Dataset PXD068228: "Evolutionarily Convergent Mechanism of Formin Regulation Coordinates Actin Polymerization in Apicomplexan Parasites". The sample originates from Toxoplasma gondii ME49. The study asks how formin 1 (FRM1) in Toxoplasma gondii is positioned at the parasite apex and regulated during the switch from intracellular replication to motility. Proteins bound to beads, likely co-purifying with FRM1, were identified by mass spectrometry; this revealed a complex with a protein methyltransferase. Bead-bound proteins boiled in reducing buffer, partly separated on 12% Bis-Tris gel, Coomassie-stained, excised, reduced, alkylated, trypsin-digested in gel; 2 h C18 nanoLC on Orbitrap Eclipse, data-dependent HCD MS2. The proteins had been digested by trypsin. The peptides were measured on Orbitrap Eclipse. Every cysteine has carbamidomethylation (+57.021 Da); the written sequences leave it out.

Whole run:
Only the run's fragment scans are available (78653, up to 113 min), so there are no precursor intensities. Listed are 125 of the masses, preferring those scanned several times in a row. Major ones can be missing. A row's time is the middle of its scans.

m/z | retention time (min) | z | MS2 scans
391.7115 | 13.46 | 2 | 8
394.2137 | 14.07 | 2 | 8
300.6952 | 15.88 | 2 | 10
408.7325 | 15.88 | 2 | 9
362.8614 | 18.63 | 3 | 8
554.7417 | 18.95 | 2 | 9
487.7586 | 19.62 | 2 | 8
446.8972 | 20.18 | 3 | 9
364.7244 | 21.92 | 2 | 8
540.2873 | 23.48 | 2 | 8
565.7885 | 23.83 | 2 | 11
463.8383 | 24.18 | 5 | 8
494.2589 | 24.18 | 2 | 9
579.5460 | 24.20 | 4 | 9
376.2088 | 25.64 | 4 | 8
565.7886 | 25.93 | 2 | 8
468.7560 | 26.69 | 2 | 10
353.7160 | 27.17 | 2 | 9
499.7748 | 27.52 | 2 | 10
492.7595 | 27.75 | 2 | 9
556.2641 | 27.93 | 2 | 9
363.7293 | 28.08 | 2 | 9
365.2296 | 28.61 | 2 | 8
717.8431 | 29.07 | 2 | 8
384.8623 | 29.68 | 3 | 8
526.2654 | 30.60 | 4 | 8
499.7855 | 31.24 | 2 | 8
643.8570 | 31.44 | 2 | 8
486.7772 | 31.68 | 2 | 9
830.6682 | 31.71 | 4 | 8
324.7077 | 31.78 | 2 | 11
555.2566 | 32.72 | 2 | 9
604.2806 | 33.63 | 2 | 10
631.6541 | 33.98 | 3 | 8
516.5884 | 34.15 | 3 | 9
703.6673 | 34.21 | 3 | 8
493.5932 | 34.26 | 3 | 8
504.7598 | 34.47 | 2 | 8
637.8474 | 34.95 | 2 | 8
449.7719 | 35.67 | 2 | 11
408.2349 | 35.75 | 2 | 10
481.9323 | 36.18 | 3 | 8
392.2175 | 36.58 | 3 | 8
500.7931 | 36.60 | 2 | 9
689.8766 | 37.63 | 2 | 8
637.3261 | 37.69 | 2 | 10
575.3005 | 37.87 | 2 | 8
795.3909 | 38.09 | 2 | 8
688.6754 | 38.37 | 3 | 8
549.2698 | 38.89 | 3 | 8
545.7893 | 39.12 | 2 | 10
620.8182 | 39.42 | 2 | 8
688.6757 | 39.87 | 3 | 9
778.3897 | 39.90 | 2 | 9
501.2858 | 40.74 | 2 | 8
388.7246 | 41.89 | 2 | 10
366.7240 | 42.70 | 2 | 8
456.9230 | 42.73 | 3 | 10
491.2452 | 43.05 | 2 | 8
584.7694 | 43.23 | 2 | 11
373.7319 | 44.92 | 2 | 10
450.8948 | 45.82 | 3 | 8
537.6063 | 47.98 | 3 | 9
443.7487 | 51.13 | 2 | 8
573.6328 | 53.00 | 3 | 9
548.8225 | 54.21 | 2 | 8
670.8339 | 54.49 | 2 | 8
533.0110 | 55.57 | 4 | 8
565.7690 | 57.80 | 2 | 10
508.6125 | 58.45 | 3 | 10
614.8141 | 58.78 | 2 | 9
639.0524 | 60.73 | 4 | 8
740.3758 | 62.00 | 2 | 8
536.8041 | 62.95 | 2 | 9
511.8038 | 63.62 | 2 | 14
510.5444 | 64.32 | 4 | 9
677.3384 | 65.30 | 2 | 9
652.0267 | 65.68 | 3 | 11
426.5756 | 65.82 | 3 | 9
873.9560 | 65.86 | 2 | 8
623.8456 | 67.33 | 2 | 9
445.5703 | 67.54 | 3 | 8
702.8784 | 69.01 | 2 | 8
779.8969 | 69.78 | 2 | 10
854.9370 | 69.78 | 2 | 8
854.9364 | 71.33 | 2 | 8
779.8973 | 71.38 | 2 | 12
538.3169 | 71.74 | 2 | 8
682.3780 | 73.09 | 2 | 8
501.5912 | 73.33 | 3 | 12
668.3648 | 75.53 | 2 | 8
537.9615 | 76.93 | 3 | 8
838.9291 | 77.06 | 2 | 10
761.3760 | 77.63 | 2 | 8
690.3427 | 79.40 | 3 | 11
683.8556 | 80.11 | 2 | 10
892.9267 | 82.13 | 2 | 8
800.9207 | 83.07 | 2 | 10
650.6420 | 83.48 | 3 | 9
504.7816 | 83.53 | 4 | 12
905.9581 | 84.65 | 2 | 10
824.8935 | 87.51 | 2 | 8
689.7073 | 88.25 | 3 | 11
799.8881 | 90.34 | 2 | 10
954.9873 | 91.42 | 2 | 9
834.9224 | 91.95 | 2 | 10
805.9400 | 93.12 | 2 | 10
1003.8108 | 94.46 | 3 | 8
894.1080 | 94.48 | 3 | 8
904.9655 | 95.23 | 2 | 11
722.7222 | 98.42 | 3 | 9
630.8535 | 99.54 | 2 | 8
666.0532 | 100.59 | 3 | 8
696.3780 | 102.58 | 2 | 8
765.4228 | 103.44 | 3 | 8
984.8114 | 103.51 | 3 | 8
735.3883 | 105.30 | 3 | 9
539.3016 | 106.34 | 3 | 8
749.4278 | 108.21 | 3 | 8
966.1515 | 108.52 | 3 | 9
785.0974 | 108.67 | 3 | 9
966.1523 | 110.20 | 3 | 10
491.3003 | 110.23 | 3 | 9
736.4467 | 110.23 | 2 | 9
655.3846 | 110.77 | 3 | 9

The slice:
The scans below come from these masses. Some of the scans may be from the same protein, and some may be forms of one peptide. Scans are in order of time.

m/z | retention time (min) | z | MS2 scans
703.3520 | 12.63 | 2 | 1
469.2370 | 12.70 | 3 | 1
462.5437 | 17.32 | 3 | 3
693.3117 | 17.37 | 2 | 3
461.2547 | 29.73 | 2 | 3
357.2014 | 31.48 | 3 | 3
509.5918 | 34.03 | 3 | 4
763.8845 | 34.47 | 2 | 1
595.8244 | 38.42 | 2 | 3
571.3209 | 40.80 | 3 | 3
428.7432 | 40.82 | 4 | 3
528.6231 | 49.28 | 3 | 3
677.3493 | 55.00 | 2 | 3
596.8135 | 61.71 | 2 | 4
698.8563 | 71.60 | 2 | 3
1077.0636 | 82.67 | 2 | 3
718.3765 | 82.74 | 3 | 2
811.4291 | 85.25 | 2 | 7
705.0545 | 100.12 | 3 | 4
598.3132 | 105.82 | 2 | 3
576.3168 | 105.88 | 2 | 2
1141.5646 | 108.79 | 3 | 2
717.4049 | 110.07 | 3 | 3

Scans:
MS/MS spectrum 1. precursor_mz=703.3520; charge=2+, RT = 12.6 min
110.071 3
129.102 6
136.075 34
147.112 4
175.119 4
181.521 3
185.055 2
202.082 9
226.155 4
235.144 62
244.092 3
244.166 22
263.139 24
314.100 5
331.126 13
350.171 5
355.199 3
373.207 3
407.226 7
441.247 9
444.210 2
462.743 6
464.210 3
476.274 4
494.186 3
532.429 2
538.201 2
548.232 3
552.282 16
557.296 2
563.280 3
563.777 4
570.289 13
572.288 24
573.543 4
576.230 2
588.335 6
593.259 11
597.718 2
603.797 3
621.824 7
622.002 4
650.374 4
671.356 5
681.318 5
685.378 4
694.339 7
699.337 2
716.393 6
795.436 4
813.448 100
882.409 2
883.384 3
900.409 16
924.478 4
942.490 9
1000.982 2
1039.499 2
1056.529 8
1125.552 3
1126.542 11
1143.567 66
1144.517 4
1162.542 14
Labelled peaks: 147.112 y1 +K; 244.166 y2 +P; 373.207 y3 +E; 588.335 y5 +SK; 716.393 y7 +GA; 813.448 y8 +P; 407.226 y8²⁺; 942.490 y9 +E; 1056.529 y10 +N; 1143.567 y11 +S; 572.288 y11²⁺; 621.824 y12²⁺ +V; 263.139 b2 +YV; 350.171 b3 +S; 464.210 b4 +N; 593.259 b5 +E; 1162.542 b11; 129.102 y1-H2O; 226.155 y2-H2O; 355.199 y3-H2O; 795.436 y8-H2O; 924.478 y9-H2O; 462.743 y9-H2O²⁺; 1039.499 y10-NH3; 1125.552 y11-H2O; 1126.542 y11-NH3; 563.280 y11-H2O²⁺; 563.777 y11-NH3²⁺; 576.230 b5-NH3; 1144.517 b11-H2O; 235.144 a2; 694.339 p-H2O²⁺; 202.082 int SN; 244.092 int NE; 331.126 int SNE; 441.247 int PGASK; 570.289 int PGASKE; 136.075 Y immonium
Likeliest peptide: YVSNEPGASKEPK (confident, 99%)
Protein: NADH:ubiquinone reductase (non-electrogenic) (TGME49_288830, S8EWS1)

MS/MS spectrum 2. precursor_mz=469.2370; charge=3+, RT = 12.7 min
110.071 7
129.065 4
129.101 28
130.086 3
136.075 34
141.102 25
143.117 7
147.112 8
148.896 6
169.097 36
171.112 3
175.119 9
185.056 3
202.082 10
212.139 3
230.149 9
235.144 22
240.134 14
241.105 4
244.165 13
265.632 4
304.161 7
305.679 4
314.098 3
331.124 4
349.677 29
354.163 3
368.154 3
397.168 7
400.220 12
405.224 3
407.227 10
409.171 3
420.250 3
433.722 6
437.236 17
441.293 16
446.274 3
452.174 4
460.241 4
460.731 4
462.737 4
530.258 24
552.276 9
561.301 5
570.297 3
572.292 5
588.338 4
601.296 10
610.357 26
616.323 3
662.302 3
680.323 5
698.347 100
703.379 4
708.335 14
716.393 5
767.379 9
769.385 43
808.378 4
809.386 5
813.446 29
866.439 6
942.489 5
Same neutral mass as scan 1, at another charge and at about the same time. The peaks in common include scan 1's y1, y2, y5, y7, y8, y8²⁺ and y9.
Labelled peaks: 147.112 y1 +K; 244.165 y2 +P; 588.338 y5 +SKE; 716.393 y7 +GA; 813.446 y8 +P; 407.227 y8²⁺; 942.489 y9 +E; 129.101 y1-H2O; 130.086 y1-NH3; 235.144 a2; 136.075 Y immonium
Likeliest peptide: YVSNEPGASKEPK (confident, 98%)
Protein: NADH:ubiquinone reductase (non-electrogenic) (TGME49_288830, S8EWS1)

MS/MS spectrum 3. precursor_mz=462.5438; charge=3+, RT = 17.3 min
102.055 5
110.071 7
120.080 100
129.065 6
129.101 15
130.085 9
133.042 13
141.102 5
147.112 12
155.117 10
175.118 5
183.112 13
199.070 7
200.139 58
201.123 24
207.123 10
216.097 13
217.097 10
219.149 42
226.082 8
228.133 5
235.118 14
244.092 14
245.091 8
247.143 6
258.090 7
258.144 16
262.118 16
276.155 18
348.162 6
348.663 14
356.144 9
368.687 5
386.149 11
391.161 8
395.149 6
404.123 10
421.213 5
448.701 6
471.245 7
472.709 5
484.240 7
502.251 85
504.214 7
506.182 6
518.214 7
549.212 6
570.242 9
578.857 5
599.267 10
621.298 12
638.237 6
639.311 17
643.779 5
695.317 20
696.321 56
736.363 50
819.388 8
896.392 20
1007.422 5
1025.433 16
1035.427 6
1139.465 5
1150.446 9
Labelled peaks: 147.112 y1 +K; 276.155 y2 +E; 502.251 y4 +PE; 639.311 y5 +H; 736.363 y6 +P; 368.687 y6²⁺; 896.392 y7 +C; 448.701 y7²⁺; 1025.433 y8 +E; 1139.465 y9 +N; 570.242 y9²⁺; 643.779 y10²⁺ +F; 247.143 b2 +VF; 129.101 y1-H2O; 130.085 y1-NH3; 258.144 y2-H2O; 484.240 y4-H2O; 621.298 y5-H2O; 1007.422 y8-H2O; 504.214 y8-H2O²⁺; 219.149 a2; 207.123 int PH-CO; 216.097 int NE-CO; 226.082 int NE-H2O; 235.118 int PH; 244.092 int NE; 258.090 int CP; 262.118 int FN; 356.144 int PEE; 391.161 int FNE; 395.149 int CPH; 404.123 int NEC; 102.055 E immonium; 110.071 H immonium; 120.080 F immonium; 133.042 C(cam) immonium
Likeliest peptide: VFNECPHPEEK (confident, 99%)
Protein: NADH:ubiquinone reductase (non-electrogenic) (TGME49_288830, S8EWS1)

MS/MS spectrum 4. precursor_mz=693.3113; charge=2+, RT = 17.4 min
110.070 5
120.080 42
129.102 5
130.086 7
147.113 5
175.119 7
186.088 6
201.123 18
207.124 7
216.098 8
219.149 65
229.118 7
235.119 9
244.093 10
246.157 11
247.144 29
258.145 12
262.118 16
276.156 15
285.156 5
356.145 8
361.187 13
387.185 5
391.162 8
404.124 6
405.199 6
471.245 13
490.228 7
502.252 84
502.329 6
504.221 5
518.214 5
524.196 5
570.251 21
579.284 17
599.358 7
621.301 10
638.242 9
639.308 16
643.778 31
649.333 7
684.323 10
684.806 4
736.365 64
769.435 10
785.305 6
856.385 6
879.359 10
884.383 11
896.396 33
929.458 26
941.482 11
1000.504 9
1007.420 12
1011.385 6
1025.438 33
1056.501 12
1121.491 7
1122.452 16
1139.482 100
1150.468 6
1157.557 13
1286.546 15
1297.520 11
Same neutral mass as scan 3, in a different charge state and at about the same time. Recurring here: that scan's y2, y4, y5, y6, y7, y8, y9 and y10²⁺.
Labelled peaks: 147.113 y1 +K; 276.156 y2 +E; 405.199 y3 +E; 502.252 y4 +P; 639.308 y5 +H; 736.365 y6 +P; 896.396 y7 +C; 1025.438 y8 +E; 1139.482 y9 +N; 1286.546 y10 +F; 643.778 y10²⁺; 247.144 b2 +VF; 361.187 b3 +N; 490.228 b4 +E; 129.102 y1-H2O; 130.086 y1-NH3; 258.145 y2-H2O; 387.185 y3-H2O; 621.301 y5-H2O; 1007.420 y8-H2O; 504.221 y8-H2O²⁺; 1122.452 y9-NH3; 219.149 a2; 684.806 p-NH3²⁺; 207.124 int PH-CO; 216.098 int NE-CO; 235.119 int PH; 244.093 int NE; 262.118 int FN; 356.145 int PEE; 391.162 int FNE; 404.124 int NEC; 524.196 int ECPH; 110.070 H immonium; 120.080 F immonium
Likeliest peptide: VFNECPHPEEK (confident, 99%)
Protein: NADH:ubiquinone reductase (non-electrogenic) (TGME49_288830, S8EWS1)

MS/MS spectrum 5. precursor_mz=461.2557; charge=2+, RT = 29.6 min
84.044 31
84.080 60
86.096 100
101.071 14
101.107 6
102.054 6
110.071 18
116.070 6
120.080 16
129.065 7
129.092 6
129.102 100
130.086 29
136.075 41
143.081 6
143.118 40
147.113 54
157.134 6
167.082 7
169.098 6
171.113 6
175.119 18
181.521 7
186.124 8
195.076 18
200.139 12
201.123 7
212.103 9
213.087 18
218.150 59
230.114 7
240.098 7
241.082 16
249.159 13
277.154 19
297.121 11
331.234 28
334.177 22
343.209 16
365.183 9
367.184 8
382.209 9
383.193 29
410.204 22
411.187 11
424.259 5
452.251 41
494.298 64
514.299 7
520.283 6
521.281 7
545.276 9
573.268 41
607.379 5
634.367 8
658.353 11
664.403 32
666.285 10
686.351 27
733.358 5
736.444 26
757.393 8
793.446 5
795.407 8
Labelled peaks: 147.113 y1 +K; 218.150 y2 +A; 331.234 y3 +L; 494.298 y4 +Y; 607.379 y5 +I; 664.403 y6 +G; 793.446 y7 +E; 129.102 y1-H2O; 130.086 y1-NH3; 200.139 y2-H2O; 201.123 y2-NH3; 240.098 b2-H2O; 241.082 b2-NH3; 297.121 b3-H2O; 410.204 b4-H2O; 411.187 b4-NH3; 573.268 b5-H2O; 686.351 b6-H2O; 757.393 b7-H2O; 101.071 a1; 230.114 a2; 452.251 p-H2O²⁺; 143.118 int GI-CO; 171.113 int GI; 249.159 int IY-CO; 277.154 int IY; 334.177 int GIY; 84.044 E-H2O immonium; 84.080 K-NH3 immonium; 86.096 L/I immonium; 101.107 K immonium; 102.054 E immonium; 136.075 Y immonium
Likeliest peptide: QEGIYLAK (confident, 99%)
Protein: NADH:ubiquinone reductase (non-electrogenic) (TGME49_288830, S8EWS1)

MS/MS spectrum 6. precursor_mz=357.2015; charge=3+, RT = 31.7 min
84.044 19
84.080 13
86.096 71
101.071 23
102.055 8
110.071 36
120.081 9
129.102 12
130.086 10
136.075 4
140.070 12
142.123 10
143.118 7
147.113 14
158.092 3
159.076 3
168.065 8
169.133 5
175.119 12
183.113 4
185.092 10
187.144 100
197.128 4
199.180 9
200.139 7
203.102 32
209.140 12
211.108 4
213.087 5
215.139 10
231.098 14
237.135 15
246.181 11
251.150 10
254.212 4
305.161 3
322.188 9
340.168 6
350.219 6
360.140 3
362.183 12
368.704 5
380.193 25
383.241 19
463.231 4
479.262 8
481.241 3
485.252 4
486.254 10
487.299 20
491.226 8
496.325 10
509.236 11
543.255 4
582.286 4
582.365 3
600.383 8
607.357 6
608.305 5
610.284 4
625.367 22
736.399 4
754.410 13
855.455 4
Labelled peaks: 147.113 y1 +K; 246.181 y2 +V; 383.241 y3 +H; 496.325 y4 +L; 625.367 y5 +E; 754.410 y6 +E; 855.455 y7 +T; 215.139 b2 +TL; 129.102 y1-H2O; 130.086 y1-NH3; 607.357 y5-H2O; 736.399 y6-H2O; 368.704 y6-H2O²⁺; 197.128 b2-H2O; 187.144 a2; 203.102 int TE-CO; 209.140 int HV-CO; 213.087 int TE-H2O; 231.098 int TE; 237.135 int HV; 251.150 int LH; 350.219 int LHV; 360.140 int TEE; 362.183 int ELH-H2O; 380.193 int ELH; 479.262 int ELHV; 509.236 int EELH; 84.044 E-H2O immonium; 84.080 K-NH3 immonium; 86.096 L/I immonium; 102.055 E immonium; 110.071 H immonium
Likeliest peptide: TLTEELHVK (confident, 99%)
Protein: NADH:ubiquinone reductase (non-electrogenic) (TGME49_288830, S8EWS1)

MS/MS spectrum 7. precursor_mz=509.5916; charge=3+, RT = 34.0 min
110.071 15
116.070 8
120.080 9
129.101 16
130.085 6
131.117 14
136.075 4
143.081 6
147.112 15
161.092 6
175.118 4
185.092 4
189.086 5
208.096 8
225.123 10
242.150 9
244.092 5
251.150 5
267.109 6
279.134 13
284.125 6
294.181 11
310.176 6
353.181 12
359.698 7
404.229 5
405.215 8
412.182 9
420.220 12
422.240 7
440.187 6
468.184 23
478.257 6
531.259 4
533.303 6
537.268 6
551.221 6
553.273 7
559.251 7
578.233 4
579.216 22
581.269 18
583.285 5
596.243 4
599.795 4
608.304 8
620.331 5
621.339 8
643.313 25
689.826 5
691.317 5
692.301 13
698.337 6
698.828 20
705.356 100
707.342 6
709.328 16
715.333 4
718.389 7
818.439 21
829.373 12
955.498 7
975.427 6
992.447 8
Labelled peaks: 147.112 y1 +K; 294.181 y2 +F; 422.240 y3 +Q; 537.268 y4 +D; 608.304 y5 +A; 705.356 y6 +P; 353.181 y6²⁺; 818.439 y7 +L; 955.498 y8 +H; 478.257 y8²⁺; 599.795 y10²⁺ +NE; 643.313 y11²⁺ +S; 707.342 y12²⁺ +Q; 242.150 b2 +LQ; 709.328 b6; 553.273 b10²⁺; 129.101 y1-H2O; 130.085 y1-NH3; 404.229 y3-H2O; 405.215 y3-NH3; 698.337 y12-H2O²⁺; 698.828 y12-NH3²⁺; 225.123 b2-NH3; 691.317 b6-H2O; 692.301 b6-NH3; 244.092 int NE; 251.150 int HL; 267.109 int EH; 284.125 int PAD; 412.182 int PADQ; 468.184 int SNEH; 559.251 int PADQF; 110.071 H immonium; 120.080 F immonium
Likeliest peptide: LQSNEHLPADQFK (confident, 99%)
Protein: NADH:ubiquinone reductase (non-electrogenic) (TGME49_288830, S8EWS1)

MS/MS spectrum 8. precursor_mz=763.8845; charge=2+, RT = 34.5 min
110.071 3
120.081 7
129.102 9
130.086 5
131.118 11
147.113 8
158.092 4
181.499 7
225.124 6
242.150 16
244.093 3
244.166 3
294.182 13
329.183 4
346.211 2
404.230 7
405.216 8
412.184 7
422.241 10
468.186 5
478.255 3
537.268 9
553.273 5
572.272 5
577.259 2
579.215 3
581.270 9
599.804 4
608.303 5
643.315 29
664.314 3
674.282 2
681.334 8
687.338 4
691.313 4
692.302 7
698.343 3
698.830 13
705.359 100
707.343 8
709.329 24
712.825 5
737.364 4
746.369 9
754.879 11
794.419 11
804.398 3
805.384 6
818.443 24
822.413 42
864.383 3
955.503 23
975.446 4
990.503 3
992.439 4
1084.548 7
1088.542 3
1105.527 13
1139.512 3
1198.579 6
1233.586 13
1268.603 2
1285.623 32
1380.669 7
The same neutral mass as scan 7, in a different charge state and at about the same time. Shared peaks include scan 7's y5, y6, y7, y8, y8²⁺, y10²⁺, y11²⁺ and y12²⁺.
Labelled peaks: 147.113 y1 +K; 294.182 y2 +F; 422.241 y3 +Q; 537.268 y4 +D; 608.303 y5 +A; 705.359 y6 +P; 818.443 y7 +L; 955.503 y8 +H; 478.255 y8²⁺; 1084.548 y9 +E; 1198.579 y10 +N; 599.804 y10²⁺; 1285.623 y11 +S; 643.315 y11²⁺; 707.343 y12²⁺ +Q; 242.150 b2 +LQ; 329.183 b3 +S; 572.272 b5 +NE; 709.329 b6 +H; 822.413 b7 +L; 990.503 b9 +PA; 1105.527 b10 +D; 553.273 b10²⁺; 1233.586 b11 +Q; 1380.669 b12 +F; 129.102 y1-H2O; 130.086 y1-NH3; 404.230 y3-H2O; 405.216 y3-NH3; 1268.603 y11-NH3; 698.343 y12-H2O²⁺; 698.830 y12-NH3²⁺; 225.124 b2-NH3; 691.313 b6-H2O; 692.302 b6-NH3; 804.398 b7-H2O; 805.384 b7-NH3; 681.334 a6; 794.419 a7; 754.879 p-H2O²⁺; 244.093 int NE; 412.184 int PADQ; 468.186 int SNEH; 110.071 H immonium; 120.081 F immonium
Likeliest peptide: LQSNEHLPADQFK (confident, 99%)
Protein: NADH:ubiquinone reductase (non-electrogenic) (TGME49_288830, S8EWS1)

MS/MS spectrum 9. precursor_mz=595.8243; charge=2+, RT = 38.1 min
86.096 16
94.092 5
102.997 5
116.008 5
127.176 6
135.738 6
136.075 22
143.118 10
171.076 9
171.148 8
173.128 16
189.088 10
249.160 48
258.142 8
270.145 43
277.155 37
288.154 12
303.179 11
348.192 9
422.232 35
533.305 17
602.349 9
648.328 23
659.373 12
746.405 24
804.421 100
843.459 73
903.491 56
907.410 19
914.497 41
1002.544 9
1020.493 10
Labelled peaks: 533.305 y5; 648.328 y6 +D; 804.421 y8 +GV; 903.491 y9 +V; 1002.544 y10 +V; 189.088 b2 +ST; 288.154 b3 +V; 171.076 b2-H2O; 270.145 b3-H2O
Likeliest peptide: STVVGVDATSVR (probable, 90%)
Protein: NADH:ubiquinone reductase (non-electrogenic) (TGME49_288830, S8EWS1)

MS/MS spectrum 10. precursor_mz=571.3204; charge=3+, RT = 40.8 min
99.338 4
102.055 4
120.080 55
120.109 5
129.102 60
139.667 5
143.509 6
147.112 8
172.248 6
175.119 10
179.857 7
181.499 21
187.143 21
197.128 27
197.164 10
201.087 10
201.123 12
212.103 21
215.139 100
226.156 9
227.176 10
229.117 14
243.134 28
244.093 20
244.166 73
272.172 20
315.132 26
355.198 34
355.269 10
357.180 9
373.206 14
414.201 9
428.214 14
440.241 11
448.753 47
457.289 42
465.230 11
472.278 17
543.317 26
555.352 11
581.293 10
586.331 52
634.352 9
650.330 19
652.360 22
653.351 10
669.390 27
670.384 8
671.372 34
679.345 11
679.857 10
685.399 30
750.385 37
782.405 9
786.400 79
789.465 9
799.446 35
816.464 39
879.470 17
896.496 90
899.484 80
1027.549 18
Labelled peaks: 175.119 y1 +R; 272.172 y2 +P; 457.289 y4 +GK; 586.331 y5 +E; 685.399 y6 +V; 799.446 y7 +N; 896.496 y8 +P; 448.753 y8²⁺; 679.345 y12²⁺; 355.269 b3 +KII; 555.352 b5 +AE; 669.390 b6 +N; 816.464 b7 +F; 1027.549 b9 +PN; 782.405 y7-NH3; 879.470 y8-NH3; 440.241 y8-NH3²⁺; 652.360 b6-NH3; 315.132 int AEN; 428.214 int IAEN; 102.055 E immonium; 120.080 F immonium
Likeliest peptide: KIIAENFPNVEGKPR (confident, 99%)
Protein: NADH:ubiquinone reductase (non-electrogenic) (TGME49_288830, S8EWS1)
Probable second peptide in the scan: EIIDQAVEPK/2 at m/z 571.31, with 147.112 y1; 243.134 b2; 244.166 y2; 373.206 y3; 472.278 y4; 543.317 y5; 671.372 y6; 786.400 y7; 899.484 y8

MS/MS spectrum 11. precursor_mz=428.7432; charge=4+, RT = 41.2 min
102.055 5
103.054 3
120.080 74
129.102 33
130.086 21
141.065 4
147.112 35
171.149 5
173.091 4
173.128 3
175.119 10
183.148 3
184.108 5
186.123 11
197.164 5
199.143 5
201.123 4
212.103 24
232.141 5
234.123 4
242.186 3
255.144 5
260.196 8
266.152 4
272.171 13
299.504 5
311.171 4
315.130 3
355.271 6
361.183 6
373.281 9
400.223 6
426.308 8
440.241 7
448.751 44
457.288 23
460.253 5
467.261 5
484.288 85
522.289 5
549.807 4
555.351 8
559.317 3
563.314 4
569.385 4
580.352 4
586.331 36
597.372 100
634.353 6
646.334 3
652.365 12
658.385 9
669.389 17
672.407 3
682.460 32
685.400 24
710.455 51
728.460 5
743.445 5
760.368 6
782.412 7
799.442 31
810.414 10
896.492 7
Same neutral mass as scan 10, in a different charge state and at about the same time. Shared peaks include that scan's y1, y2, y4, y5, y6, y7, y8 and y8²⁺.
Labelled peaks: 175.119 y1 +R; 272.171 y2 +P; 457.288 y4 +GK; 586.331 y5 +E; 685.400 y6 +V; 799.442 y7 +N; 400.223 y7²⁺; 896.492 y8 +P; 448.751 y8²⁺; 299.504 y8³⁺; 522.289 y9²⁺ +F; 242.186 b2 +KI; 355.271 b3 +I; 426.308 b4 +A; 555.351 b5 +E; 669.389 b6 +N; 255.144 y2-NH3; 782.412 y7-NH3; 440.241 y8-NH3²⁺; 652.365 b6-NH3; 311.171 int PNV; 315.130 int AEN; 102.055 E immonium; 120.080 F immonium
Likeliest peptide: KIIAENFPNVEGKPR (confident, 99%)
Protein: NADH:ubiquinone reductase (non-electrogenic) (TGME49_288830, S8EWS1)

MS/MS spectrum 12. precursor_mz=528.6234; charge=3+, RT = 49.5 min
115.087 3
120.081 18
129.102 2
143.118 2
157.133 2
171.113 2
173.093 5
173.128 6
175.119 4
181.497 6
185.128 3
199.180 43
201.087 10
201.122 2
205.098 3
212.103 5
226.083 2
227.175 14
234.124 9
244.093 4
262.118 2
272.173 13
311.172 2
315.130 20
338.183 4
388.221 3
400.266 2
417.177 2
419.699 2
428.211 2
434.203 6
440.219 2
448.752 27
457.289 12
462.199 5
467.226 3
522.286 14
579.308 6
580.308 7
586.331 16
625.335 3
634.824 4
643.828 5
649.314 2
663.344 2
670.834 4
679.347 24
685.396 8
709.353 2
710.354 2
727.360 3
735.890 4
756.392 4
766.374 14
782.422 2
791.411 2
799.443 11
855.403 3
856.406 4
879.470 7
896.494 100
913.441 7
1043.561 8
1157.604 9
Relative to scan 10, the neutral mass is about 128.09 Da lighter. The peaks in common include that scan's y2, y4, y5, y6, y7, y8, y8²⁺ and y12²⁺. Moved by the same mass: scan 10's b3 to 227.175 (b2 here).
Labelled peaks: 175.119 y1 +R; 272.173 y2 +P; 400.266 y3 +K; 457.289 y4 +G; 586.331 y5 +E; 685.396 y6 +V; 799.443 y7 +N; 896.494 y8 +P; 448.752 y8²⁺; 1043.561 y9 +F; 522.286 y9²⁺; 1157.604 y10 +N; 579.308 y10²⁺; 643.828 y11²⁺ +E; 679.347 y12²⁺ +A; 735.890 y13²⁺ +I; 227.175 b2 +II; 782.422 y7-NH3; 879.470 y8-NH3; 634.824 y11-H2O²⁺; 670.834 y12-NH3²⁺; 199.180 a2; 157.133 int IA-CO; 173.093 int AE-CO; 185.128 int IA; 201.087 int AE; 212.103 int PN; 226.083 int EN-H2O; 234.124 int NF-CO; 244.093 int EN; 262.118 int NF; 311.172 int PNV; 315.130 int AEN; 428.211 int IAEN; 462.199 int AENF; 625.335 int PNVEGK; 120.081 F immonium
Likeliest peptide: IIAENFPNVEGKPR (confident, 99%)
Protein: NADH:ubiquinone reductase (non-electrogenic) (TGME49_288830, S8EWS1)

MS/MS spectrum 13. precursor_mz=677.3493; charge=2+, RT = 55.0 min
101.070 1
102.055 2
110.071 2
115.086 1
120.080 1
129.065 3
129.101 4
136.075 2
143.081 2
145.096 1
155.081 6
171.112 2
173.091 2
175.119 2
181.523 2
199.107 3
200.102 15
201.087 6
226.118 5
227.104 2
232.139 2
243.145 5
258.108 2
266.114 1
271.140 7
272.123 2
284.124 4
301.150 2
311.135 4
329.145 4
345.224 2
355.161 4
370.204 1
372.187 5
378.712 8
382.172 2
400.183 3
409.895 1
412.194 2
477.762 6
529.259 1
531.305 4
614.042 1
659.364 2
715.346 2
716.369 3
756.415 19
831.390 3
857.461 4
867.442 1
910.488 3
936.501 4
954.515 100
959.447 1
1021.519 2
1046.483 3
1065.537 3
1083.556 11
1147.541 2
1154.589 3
Labelled peaks: 175.119 y1 +R; 232.139 y2 +G; 345.224 y3 +L; 531.305 y4 +W; 659.364 y5 +Q; 756.415 y6 +P; 378.712 y6²⁺; 857.461 y7 +T; 954.515 y8 +P; 477.762 y8²⁺; 1083.556 y9 +E; 1154.589 y10 +A; 129.065 b2 +AG; 200.102 b3 +A; 271.140 b4 +A; 400.183 b5 +E; 936.501 y8-H2O; 1065.537 y9-H2O; 382.172 b5-H2O; 101.070 a2; 243.145 a4; 372.187 a5; 115.086 int AA-CO; 143.081 int AA; 171.112 int LG; 173.091 int AE-CO; 199.107 int PT; 201.087 int AE; 226.118 int PQ; 227.104 int EP; 272.123 int AAE; 329.145 int GAAE; 412.194 int PQW; 102.055 E immonium
Likeliest peptide: AGAAEPTPQWLGR (confident, 99%)
Protein: NADH:ubiquinone reductase (non-electrogenic) (TGME49_288830, S8EWS1)

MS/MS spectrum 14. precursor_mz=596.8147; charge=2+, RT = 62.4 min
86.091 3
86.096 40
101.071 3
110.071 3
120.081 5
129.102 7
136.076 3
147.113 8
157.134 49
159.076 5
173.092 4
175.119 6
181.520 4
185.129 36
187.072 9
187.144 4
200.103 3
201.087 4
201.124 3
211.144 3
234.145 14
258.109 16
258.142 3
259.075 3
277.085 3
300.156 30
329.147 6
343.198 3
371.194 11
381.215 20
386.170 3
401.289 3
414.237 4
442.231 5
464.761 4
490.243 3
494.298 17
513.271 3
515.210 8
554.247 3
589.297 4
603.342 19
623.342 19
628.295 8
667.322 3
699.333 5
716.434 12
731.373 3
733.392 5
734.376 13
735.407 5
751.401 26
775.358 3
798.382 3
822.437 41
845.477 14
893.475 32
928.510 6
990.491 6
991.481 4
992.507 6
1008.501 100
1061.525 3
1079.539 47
Labelled peaks: 147.113 y1 +K; 234.145 y2 +S; 381.215 y3 +F; 494.298 y4 +L; 623.342 y5 +E; 751.401 y6 +Q; 822.437 y7 +A; 893.475 y8 +A; 1008.501 y9 +D; 1079.539 y10 +A; 185.129 b2 +LA; 300.156 b3 +D; 371.194 b4 +A; 442.231 b5 +A; 699.333 b7 +QE; 129.102 y1-H2O; 733.392 y6-H2O; 734.376 y6-NH3; 990.491 y9-H2O; 991.481 y9-NH3; 1061.525 y10-H2O; 157.134 a2; 343.198 a4; 414.237 a5; 159.076 int AD-CO; 187.072 int AD; 200.103 int AQ; 258.109 int QE; 329.147 int AQE; 386.170 int DAAQ; 86.096 L/I immonium; 101.071 Q immonium; 120.081 F immonium
Likeliest peptide: LADAAQELFSK (confident, 99%)
Protein: NADH:ubiquinone reductase (non-electrogenic) (TGME49_288830, S8EWS1)

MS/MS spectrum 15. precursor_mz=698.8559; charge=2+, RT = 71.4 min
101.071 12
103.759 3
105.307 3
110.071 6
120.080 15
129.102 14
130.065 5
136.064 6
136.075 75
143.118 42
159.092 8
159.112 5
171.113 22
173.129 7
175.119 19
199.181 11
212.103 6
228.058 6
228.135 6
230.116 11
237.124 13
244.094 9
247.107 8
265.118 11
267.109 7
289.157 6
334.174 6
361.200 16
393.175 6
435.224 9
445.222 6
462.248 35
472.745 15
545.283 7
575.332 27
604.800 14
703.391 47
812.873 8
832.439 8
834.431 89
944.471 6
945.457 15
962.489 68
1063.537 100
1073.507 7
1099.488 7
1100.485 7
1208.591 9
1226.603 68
Labelled peaks: 175.119 y1 +R; 361.200 y2 +W; 462.248 y3 +T; 575.332 y4 +I; 703.391 y5 +Q; 834.431 y6 +M; 962.489 y7 +Q; 1063.537 y8 +T; 1226.603 y9 +Y; 171.113 b2 +AV; 334.174 b3 +Y; 435.224 b4 +T; 445.222 y3-NH3; 944.471 y7-H2O; 945.457 y7-NH3; 472.745 y7-H2O²⁺; 1208.591 y9-H2O; 604.800 y9-H2O²⁺; 143.118 a2; 212.103 int TQ-H2O; 230.116 int TQ; 237.124 int YT-CO; 247.107 int YT-H2O; 265.118 int YT; 393.175 int YTQ; 101.071 Q immonium; 136.075 Y immonium; 159.092 W immonium
Likeliest peptide: AVYTQMQITWR (confident, 99%)
Protein: NADH:ubiquinone reductase (non-electrogenic) (TGME49_288830, S8EWS1)

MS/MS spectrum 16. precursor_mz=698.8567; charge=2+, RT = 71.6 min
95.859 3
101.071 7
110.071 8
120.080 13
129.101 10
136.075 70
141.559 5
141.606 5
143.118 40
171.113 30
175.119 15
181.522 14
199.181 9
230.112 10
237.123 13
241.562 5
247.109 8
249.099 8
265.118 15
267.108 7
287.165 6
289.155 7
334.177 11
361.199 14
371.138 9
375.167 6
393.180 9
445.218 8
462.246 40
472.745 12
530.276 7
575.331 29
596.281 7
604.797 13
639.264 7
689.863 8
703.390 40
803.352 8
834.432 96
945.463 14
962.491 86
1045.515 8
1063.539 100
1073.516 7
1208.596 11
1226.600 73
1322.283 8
Same precursor as scan 15 and at about the same time. The peaks in common include that scan's y2, y3, y4, y5, y6, y7, y8 and y9.
Labelled peaks: 175.119 y1 +R; 361.199 y2 +W; 462.246 y3 +T; 575.331 y4 +I; 703.390 y5 +Q; 834.432 y6 +M; 962.491 y7 +Q; 1063.539 y8 +T; 1226.600 y9 +Y; 171.113 b2 +AV; 334.177 b3 +Y; 445.218 y3-NH3; 945.463 y7-NH3; 472.745 y7-H2O²⁺; 1208.596 y9-H2O; 604.797 y9-H2O²⁺; 143.118 a2; 230.112 int TQ; 237.123 int YT-CO; 247.109 int YT-H2O; 265.118 int YT; 375.167 int YTQ-H2O; 393.180 int YTQ; 101.071 Q immonium; 136.075 Y immonium
Likeliest peptide: AVYTQMQITWR (confident, 99%)
Protein: NADH:ubiquinone reductase (non-electrogenic) (TGME49_288830, S8EWS1)

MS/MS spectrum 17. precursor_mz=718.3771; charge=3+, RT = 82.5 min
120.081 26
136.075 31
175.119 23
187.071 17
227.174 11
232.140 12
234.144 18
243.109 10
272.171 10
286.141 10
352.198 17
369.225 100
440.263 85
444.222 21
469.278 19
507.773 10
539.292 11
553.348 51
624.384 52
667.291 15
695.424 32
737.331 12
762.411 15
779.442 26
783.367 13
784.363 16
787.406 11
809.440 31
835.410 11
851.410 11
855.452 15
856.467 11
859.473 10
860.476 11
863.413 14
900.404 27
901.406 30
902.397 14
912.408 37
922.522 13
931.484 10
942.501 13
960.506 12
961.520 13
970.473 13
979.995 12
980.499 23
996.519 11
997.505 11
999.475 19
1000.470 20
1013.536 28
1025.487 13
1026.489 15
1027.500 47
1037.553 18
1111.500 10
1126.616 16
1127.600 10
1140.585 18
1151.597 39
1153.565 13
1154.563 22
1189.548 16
Labelled peaks: 175.119 y1 +R; 272.171 y2 +P; 369.225 y3 +P; 440.263 y4 +A; 553.348 y5 +I; 624.384 y6 +A; 695.424 y7 +A; 855.452 y8 +C; 970.473 y9 +D; 1027.500 y10 +G; 1140.585 y11 +L; 227.174 b2 +LL; 469.278 b4 +NQ; 779.442 b7 +PNV; 942.501 b8 +Y; 1013.536 b9 +A; 1126.616 b10 +L; 352.198 y3-NH3; 762.411 b7-NH3; 996.519 b9-NH3; 243.109 int NQ; 286.141 int LGD; 136.075 Y immonium
Likeliest peptide: LLNQPNVYALGDCAAIAPPR (confident, 99%)
Protein: NADH:ubiquinone reductase (non-electrogenic) (TGME49_288830, S8EWS1)
Probable second peptide in the scan: GREPVEDELQVYAWMDSK/3 at m/z 718.01, with 234.144 y2; 539.292 b5; 737.331 y6; 783.367 b7; 912.408 b8; 1025.487 b9

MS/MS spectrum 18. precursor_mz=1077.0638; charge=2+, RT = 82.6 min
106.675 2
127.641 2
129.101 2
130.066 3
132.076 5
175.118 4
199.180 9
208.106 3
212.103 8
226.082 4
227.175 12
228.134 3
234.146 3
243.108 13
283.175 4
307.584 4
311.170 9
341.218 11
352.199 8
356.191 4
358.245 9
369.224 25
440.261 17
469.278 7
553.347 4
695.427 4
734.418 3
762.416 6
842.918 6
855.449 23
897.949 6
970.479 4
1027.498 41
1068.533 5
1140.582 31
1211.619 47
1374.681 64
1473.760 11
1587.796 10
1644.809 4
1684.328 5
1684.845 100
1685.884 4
Same neutral mass as scan 17, at another charge and at about the same time. Recurring here: scan 17's y1, y3, y4, y5, y8, y9, y10 and y11.
Labelled peaks: 175.118 y1 +R; 369.224 y3 +PP; 440.261 y4 +A; 553.347 y5 +I; 855.449 y8 +CAA; 970.479 y9 +D; 1027.498 y10 +G; 1140.582 y11 +L; 1211.619 y12 +A; 1374.681 y13 +Y; 1473.760 y14 +V; 1587.796 y15 +N; 1684.845 y16 +P; 227.175 b2 +LL; 341.218 b3 +N; 469.278 b4 +Q; 352.199 y3-NH3; 897.949 y17-H2O²⁺; 762.416 b7-NH3; 199.180 a2; 212.103 int PN; 228.134 int LN; 243.108 int NQ; 311.170 int PNV; 356.191 int LNQ
Likeliest peptide: LLNQPNVYALGDCAAIAPPR (confident, 99%)
Protein: NADH:ubiquinone reductase (non-electrogenic) (TGME49_288830, S8EWS1)

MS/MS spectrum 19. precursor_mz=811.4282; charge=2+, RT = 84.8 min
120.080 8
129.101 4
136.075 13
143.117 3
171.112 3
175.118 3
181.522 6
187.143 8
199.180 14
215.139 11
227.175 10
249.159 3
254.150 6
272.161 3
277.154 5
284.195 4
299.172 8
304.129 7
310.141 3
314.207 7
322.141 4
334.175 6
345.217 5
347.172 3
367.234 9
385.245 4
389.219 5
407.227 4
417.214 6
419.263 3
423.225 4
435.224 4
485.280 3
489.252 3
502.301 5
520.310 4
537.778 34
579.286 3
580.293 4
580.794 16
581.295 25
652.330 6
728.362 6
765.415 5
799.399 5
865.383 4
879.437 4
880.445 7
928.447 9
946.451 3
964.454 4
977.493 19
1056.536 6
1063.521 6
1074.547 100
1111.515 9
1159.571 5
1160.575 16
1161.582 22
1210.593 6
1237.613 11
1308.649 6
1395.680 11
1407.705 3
Labelled peaks: 652.330 y6; 765.415 y7 +I; 880.445 y8 +D; 977.493 y9 +P; 489.252 y9²⁺; 1074.547 y10 +P; 537.778 y10²⁺; 1237.613 y11 +Y; 1395.680 y13 +GT; 227.175 b2 +LL; 284.195 b3 +G; 385.245 b4 +T; 129.101 y1-H2O; 1056.536 y10-H2O; 367.234 b4-H2O; 199.180 a2; 143.117 int LG-CO; 171.112 int LG; 254.150 int LGT-H2O; 272.161 int LGT; 304.129 int GTY-H2O; 310.141 int PPD; 322.141 int GTY; 423.225 int PPDI; 435.224 int LGTY; 581.295 int PPDISA; 120.080 F immonium; 136.075 Y immonium
Likeliest peptide: LLGTYPPDISAFAEK (confident, 98%)
Protein: NADH:ubiquinone reductase (non-electrogenic) (TGME49_288830, S8EWS1)

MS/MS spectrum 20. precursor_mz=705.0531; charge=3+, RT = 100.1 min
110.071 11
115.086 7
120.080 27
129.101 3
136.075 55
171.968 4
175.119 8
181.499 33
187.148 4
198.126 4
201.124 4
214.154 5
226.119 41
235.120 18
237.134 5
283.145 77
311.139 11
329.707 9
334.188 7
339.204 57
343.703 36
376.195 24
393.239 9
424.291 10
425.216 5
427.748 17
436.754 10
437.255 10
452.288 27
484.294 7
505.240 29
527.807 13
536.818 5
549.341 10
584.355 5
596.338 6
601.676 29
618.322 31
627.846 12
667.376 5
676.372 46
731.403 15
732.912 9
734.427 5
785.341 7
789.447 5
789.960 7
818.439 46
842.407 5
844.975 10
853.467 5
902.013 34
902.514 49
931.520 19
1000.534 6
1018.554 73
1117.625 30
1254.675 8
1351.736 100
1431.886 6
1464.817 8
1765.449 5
Labelled peaks: 175.119 y1 +R; 376.195 y4 +GGS; 505.240 y5 +E; 618.322 y6 +I; 731.403 y7 +L; 818.439 y8 +S; 931.520 y9 +I; 1018.554 y10 +S; 1117.625 y11 +V; 1254.675 y12 +H; 627.846 y12²⁺; 1351.736 y13 +P; 676.372 y13²⁺; 1464.817 y14 +I; 732.912 y14²⁺; 789.447 y15²⁺ +L; 902.013 y17²⁺ +PQ; 601.676 y17³⁺; 311.139 b2 +YF; 1000.534 y10-H2O; 844.975 y16-NH3²⁺; 283.145 a2; 198.126 int PQ-CO; 201.124 int SI; 226.119 int PQ; 235.120 int PH; 237.134 int HV; 334.188 int PHV; 339.204 int PQL; 452.288 int PQLI; 549.341 int PQLIP; 110.071 H immonium; 120.080 F immonium; 136.075 Y immonium; 902.514 y17²⁺ M+1
Likeliest peptide: YFPQLIPHVSISLIEGGSR (confident, 99%)
Protein: NADH:ubiquinone reductase (non-electrogenic) (TGME49_288830, S8EWS1)

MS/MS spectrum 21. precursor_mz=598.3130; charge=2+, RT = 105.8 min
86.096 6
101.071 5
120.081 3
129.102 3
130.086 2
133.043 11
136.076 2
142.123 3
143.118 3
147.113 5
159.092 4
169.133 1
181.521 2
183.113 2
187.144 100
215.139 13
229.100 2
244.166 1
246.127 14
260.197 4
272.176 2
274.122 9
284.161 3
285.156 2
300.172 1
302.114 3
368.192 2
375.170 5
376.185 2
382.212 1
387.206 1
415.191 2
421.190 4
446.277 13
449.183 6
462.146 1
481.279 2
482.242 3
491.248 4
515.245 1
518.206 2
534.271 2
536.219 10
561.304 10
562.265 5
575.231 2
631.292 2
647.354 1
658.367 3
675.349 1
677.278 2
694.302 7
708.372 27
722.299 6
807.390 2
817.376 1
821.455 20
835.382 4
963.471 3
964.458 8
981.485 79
Labelled peaks: 147.113 y1 +K; 260.197 y2 +L; 446.277 y3 +W; 561.304 y4 +D; 708.372 y5 +F; 821.455 y6 +L; 981.485 y7 +C; 491.248 y7²⁺; 215.139 b2 +TI; 375.170 b3 +C; 129.102 y1-H2O; 130.086 y1-NH3; 963.471 y7-H2O; 964.458 y7-NH3; 482.242 y7-H2O²⁺; 187.144 a2; 246.127 int IC-CO; 272.176 int WL-CO; 274.122 int IC; 300.172 int WL; 302.114 int DW; 376.185 int LFD; 387.206 int ICL; 421.190 int CLF; 449.183 int FDW; 536.219 int CLFD; 562.265 int LFDW; 86.096 L/I immonium; 120.081 F immonium; 133.043 C(cam) immonium; 159.092 W immonium
Likeliest peptide: TICLFDWLK (confident, 99%)
Protein: NADH:ubiquinone reductase (non-electrogenic) (TGME49_288830, S8EWS1)

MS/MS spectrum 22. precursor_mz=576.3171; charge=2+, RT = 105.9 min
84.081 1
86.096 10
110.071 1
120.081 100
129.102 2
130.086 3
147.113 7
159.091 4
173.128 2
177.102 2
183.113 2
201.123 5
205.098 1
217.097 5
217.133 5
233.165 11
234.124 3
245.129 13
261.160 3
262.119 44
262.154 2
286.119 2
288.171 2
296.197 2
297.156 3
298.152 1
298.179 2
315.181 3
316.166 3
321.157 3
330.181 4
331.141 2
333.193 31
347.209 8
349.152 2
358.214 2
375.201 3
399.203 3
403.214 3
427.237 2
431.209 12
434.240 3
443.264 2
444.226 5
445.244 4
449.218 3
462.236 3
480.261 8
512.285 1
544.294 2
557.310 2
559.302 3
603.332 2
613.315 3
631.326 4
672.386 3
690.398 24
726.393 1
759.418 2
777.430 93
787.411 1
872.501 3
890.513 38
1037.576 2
Labelled peaks: 147.113 y1 +K; 333.193 y2 +W; 480.261 y3 +F; 690.398 y5 +LP; 777.430 y6 +S; 890.513 y7 +L; 1037.576 y8 +F; 262.119 b3 +GGF; 375.201 b4 +L; 462.236 b5 +S; 129.102 y1-H2O; 130.086 y1-NH3; 315.181 y2-H2O; 316.166 y2-NH3; 559.302 y4-H2O; 759.418 y6-H2O; 872.501 y7-H2O; 444.226 b5-H2O; 557.310 b6-H2O; 234.124 a3; 347.209 a4; 434.240 a5; 173.128 int LS-CO; 177.102 int GF-CO; 183.113 int LS-H2O; 201.123 int LS; 205.098 int GF; 217.133 int PF-CO; 233.165 int FL-CO; 245.129 int PF; 261.160 int FL; 298.179 int SLP; 358.214 int LPF; 431.209 int PFW; 445.244 int SLPF; 544.294 int LPFW; 84.081 K-NH3 immonium; 86.096 L/I immonium; 120.081 F immonium; 159.091 W immonium
Likeliest peptide: GGFLSLPFWK (confident, 99%)
Protein: NADH:ubiquinone reductase (non-electrogenic) (TGME49_288830, S8EWS1)

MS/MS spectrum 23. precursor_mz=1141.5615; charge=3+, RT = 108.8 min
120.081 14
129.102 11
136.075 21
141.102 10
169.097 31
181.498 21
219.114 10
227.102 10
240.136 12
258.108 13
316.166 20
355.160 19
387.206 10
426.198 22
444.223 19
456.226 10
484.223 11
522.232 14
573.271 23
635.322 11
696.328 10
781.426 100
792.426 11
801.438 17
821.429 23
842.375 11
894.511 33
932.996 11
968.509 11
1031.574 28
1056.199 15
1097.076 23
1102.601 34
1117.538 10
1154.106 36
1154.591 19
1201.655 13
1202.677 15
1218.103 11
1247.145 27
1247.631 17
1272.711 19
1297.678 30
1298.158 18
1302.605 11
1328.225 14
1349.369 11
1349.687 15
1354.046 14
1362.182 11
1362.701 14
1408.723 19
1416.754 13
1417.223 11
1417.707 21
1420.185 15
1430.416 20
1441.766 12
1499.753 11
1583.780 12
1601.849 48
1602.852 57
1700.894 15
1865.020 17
Labelled peaks: 781.426 y6; 894.511 y7 +L; 1031.574 y8 +H; 1102.601 y9 +A; 1201.655 y10 +V; 1272.711 y11 +A; 1601.849 y15; 801.438 y15²⁺; 1700.894 y16 +V; 258.108 b3 +ADA; 355.160 b4 +P; 426.198 b5 +A; 573.271 b6 +F; 129.102 y1-H2O; 792.426 y15-H2O²⁺; 1417.223 y26-NH3²⁺; 240.136 int APA; 316.166 int PAF; 444.223 int PAFQ; 522.232 int PYFN; 635.322 int PYFNI; 120.081 F immonium; 136.075 Y immonium; 1602.852 y15 M+1
Likeliest peptide: ADAPAFQETWNGSLAYVGSGQAVAHLPYFNIK (probable, 90%)
Protein: NADH:ubiquinone reductase (non-electrogenic) (TGME49_288830, S8EWS1)

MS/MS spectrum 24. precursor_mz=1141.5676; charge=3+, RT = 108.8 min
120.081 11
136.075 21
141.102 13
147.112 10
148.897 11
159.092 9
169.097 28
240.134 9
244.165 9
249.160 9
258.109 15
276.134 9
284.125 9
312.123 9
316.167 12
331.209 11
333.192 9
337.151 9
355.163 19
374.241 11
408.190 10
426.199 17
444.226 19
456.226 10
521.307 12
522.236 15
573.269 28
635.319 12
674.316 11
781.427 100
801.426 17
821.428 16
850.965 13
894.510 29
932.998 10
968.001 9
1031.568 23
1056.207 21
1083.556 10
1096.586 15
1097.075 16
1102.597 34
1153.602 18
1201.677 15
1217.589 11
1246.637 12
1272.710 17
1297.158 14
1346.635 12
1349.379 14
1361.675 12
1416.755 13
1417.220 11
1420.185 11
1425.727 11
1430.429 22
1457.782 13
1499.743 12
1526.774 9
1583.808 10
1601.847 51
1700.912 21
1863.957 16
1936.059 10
Same precursor as scan 23 and at about the same time. Recurring here: that scan's y7, y8, y9, y10, y11, y15, y15²⁺ and y16.
Labelled peaks: 147.112 y1 +K; 374.241 y3 +NI; 521.307 y4 +F; 781.427 y6 +PY; 894.510 y7 +L; 1031.568 y8 +H; 1102.597 y9 +A; 1201.677 y10 +V; 1272.710 y11 +A; 1457.782 y13 +GQ; 1601.847 y15 +GS; 801.426 y15²⁺; 1700.912 y16 +V; 850.965 y16²⁺; 1863.957 y17 +Y; 968.001 y18²⁺ +A; 1096.586 y21²⁺ +GSL; 1153.602 y22²⁺ +N; 1246.637 y23²⁺ +W; 1297.158 y24²⁺ +T; 1361.675 y25²⁺ +E; 1425.727 y26²⁺ +Q; 258.109 b3 +ADA; 355.163 b4 +P; 426.199 b5 +A; 573.269 b6 +F; 1583.808 y15-H2O; 1417.220 y26-NH3²⁺; 337.151 b4-H2O; 408.190 b5-H2O; 141.102 int AP-CO; 169.097 int AP; 240.134 int APA; 276.134 int FQ; 284.125 int DAP; 316.167 int PAF; 444.226 int PAFQ; 522.236 int PYFN; 635.319 int PYFNI; 674.316 int PAFQET; 120.081 F immonium; 136.075 Y immonium; 159.092 W immonium
Likeliest peptide: ADAPAFQETWNGSLAYVGSGQAVAHLPYFNIK (confident, 99%)
Protein: NADH:ubiquinone reductase (non-electrogenic) (TGME49_288830, S8EWS1)

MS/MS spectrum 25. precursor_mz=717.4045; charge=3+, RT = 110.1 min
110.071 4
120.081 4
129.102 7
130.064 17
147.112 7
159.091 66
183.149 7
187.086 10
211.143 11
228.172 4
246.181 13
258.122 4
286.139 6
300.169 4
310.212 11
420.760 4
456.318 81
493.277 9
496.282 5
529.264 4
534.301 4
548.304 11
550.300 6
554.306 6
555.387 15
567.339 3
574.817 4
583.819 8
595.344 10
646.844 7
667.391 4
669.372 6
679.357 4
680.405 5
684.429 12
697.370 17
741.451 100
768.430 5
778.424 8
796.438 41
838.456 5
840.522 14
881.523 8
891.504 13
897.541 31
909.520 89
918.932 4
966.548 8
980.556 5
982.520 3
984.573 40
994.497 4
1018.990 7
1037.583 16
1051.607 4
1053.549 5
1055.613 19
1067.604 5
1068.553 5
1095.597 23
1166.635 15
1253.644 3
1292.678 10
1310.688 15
Labelled peaks: 147.112 y1 +K; 246.181 y2 +V; 456.318 y4 +PL; 555.387 y5 +V; 684.429 y6 +E; 741.451 y7 +G; 840.522 y8 +V; 420.760 y8²⁺; 897.541 y9 +G; 984.573 y10 +S; 1055.613 y11 +A; 493.277 b4; 550.300 b5 +G; 697.370 b6 +F; 796.438 b7 +V; 909.520 b8 +L; 1095.597 b9 +W; 548.304 b9²⁺; 1166.635 b10 +A; 583.819 b10²⁺; 1310.688 b12 +SG; 129.102 y1-H2O; 228.172 y2-H2O; 669.372 y13-NH3²⁺; 679.357 b6-H2O; 778.424 b7-H2O; 891.504 b8-H2O; 574.817 b10-H2O²⁺; 1292.678 b12-H2O; 646.844 b12-H2O²⁺; 881.523 a8; 1067.604 a9; 183.149 int PL-CO; 211.143 int PL; 258.122 int WA; 286.139 int VGE; 300.169 int LW; 310.212 int VPL; 110.071 H immonium; 120.081 F immonium; 159.091 W immonium
Likeliest peptide: ELLHGFVLWASGVGEVPLVK (confident, 99%)
Protein: NADH:ubiquinone reductase (non-electrogenic) (TGME49_288830, S8EWS1)

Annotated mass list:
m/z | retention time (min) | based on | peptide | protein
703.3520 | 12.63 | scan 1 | YVSNEPGASKEPK | NADH:ubiquinone reductase (non-electrogenic) (S8EWS1)
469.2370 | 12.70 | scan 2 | YVSNEPGASKEPK | NADH:ubiquinone reductase (non-electrogenic) (S8EWS1)
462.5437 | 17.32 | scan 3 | VFNECPHPEEK | NADH:ubiquinone reductase (non-electrogenic) (S8EWS1)
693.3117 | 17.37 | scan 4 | VFNECPHPEEK | NADH:ubiquinone reductase (non-electrogenic) (S8EWS1)
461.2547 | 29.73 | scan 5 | QEGIYLAK | NADH:ubiquinone reductase (non-electrogenic) (S8EWS1)
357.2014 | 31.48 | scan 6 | TLTEELHVK | NADH:ubiquinone reductase (non-electrogenic) (S8EWS1)
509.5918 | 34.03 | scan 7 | LQSNEHLPADQFK | NADH:ubiquinone reductase (non-electrogenic) (S8EWS1)
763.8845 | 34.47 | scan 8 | LQSNEHLPADQFK | NADH:ubiquinone reductase (non-electrogenic) (S8EWS1)
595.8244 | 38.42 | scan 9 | STVVGVDATSVR | NADH:ubiquinone reductase (non-electrogenic) (S8EWS1)
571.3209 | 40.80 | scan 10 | KIIAENFPNVEGKPR | NADH:ubiquinone reductase (non-electrogenic) (S8EWS1)
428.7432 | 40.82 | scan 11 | KIIAENFPNVEGKPR | NADH:ubiquinone reductase (non-electrogenic) (S8EWS1)
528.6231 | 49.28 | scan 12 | IIAENFPNVEGKPR | NADH:ubiquinone reductase (non-electrogenic) (S8EWS1)
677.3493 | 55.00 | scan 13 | AGAAEPTPQWLGR | NADH:ubiquinone reductase (non-electrogenic) (S8EWS1)
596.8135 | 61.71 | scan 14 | LADAAQELFSK | NADH:ubiquinone reductase (non-electrogenic) (S8EWS1)
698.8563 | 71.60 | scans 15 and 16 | AVYTQMQITWR | NADH:ubiquinone reductase (non-electrogenic) (S8EWS1)
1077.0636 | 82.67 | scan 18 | LLNQPNVYALGDCAAIAPPR | NADH:ubiquinone reductase (non-electrogenic) (S8EWS1)
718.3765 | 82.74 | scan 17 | LLNQPNVYALGDCAAIAPPR | NADH:ubiquinone reductase (non-electrogenic) (S8EWS1)
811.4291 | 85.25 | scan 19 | LLGTYPPDISAFAEK | NADH:ubiquinone reductase (non-electrogenic) (S8EWS1)
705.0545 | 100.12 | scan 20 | YFPQLIPHVSISLIEGGSR | NADH:ubiquinone reductase (non-electrogenic) (S8EWS1)
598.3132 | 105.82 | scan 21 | TICLFDWLK | NADH:ubiquinone reductase (non-electrogenic) (S8EWS1)
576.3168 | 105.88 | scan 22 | GGFLSLPFWK | NADH:ubiquinone reductase (non-electrogenic) (S8EWS1)
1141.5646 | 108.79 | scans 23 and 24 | ADAPAFQETWNGSLAYVGSGQAVAHLPYFNIK | NADH:ubiquinone reductase (non-electrogenic) (S8EWS1)
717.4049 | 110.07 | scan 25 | ELLHGFVLWASGVGEVPLVK | NADH:ubiquinone reductase (non-electrogenic) (S8EWS1)

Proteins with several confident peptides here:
- Scans 1, 2, 3, 4, 5, 6, 7, 8, 9, 10, 11, 12, 13, 14, 15, 16, 17, 18, 19, 20, 21, 22, 23, 24 and 25: 18 peptides of NADH:ubiquinone reductase (non-electrogenic) (TGME49_288830, S8EWS1). These scans cover residues 341-383, 388-447, 459-502, 524-536, 558-629 and 632-640 of its 657 residues.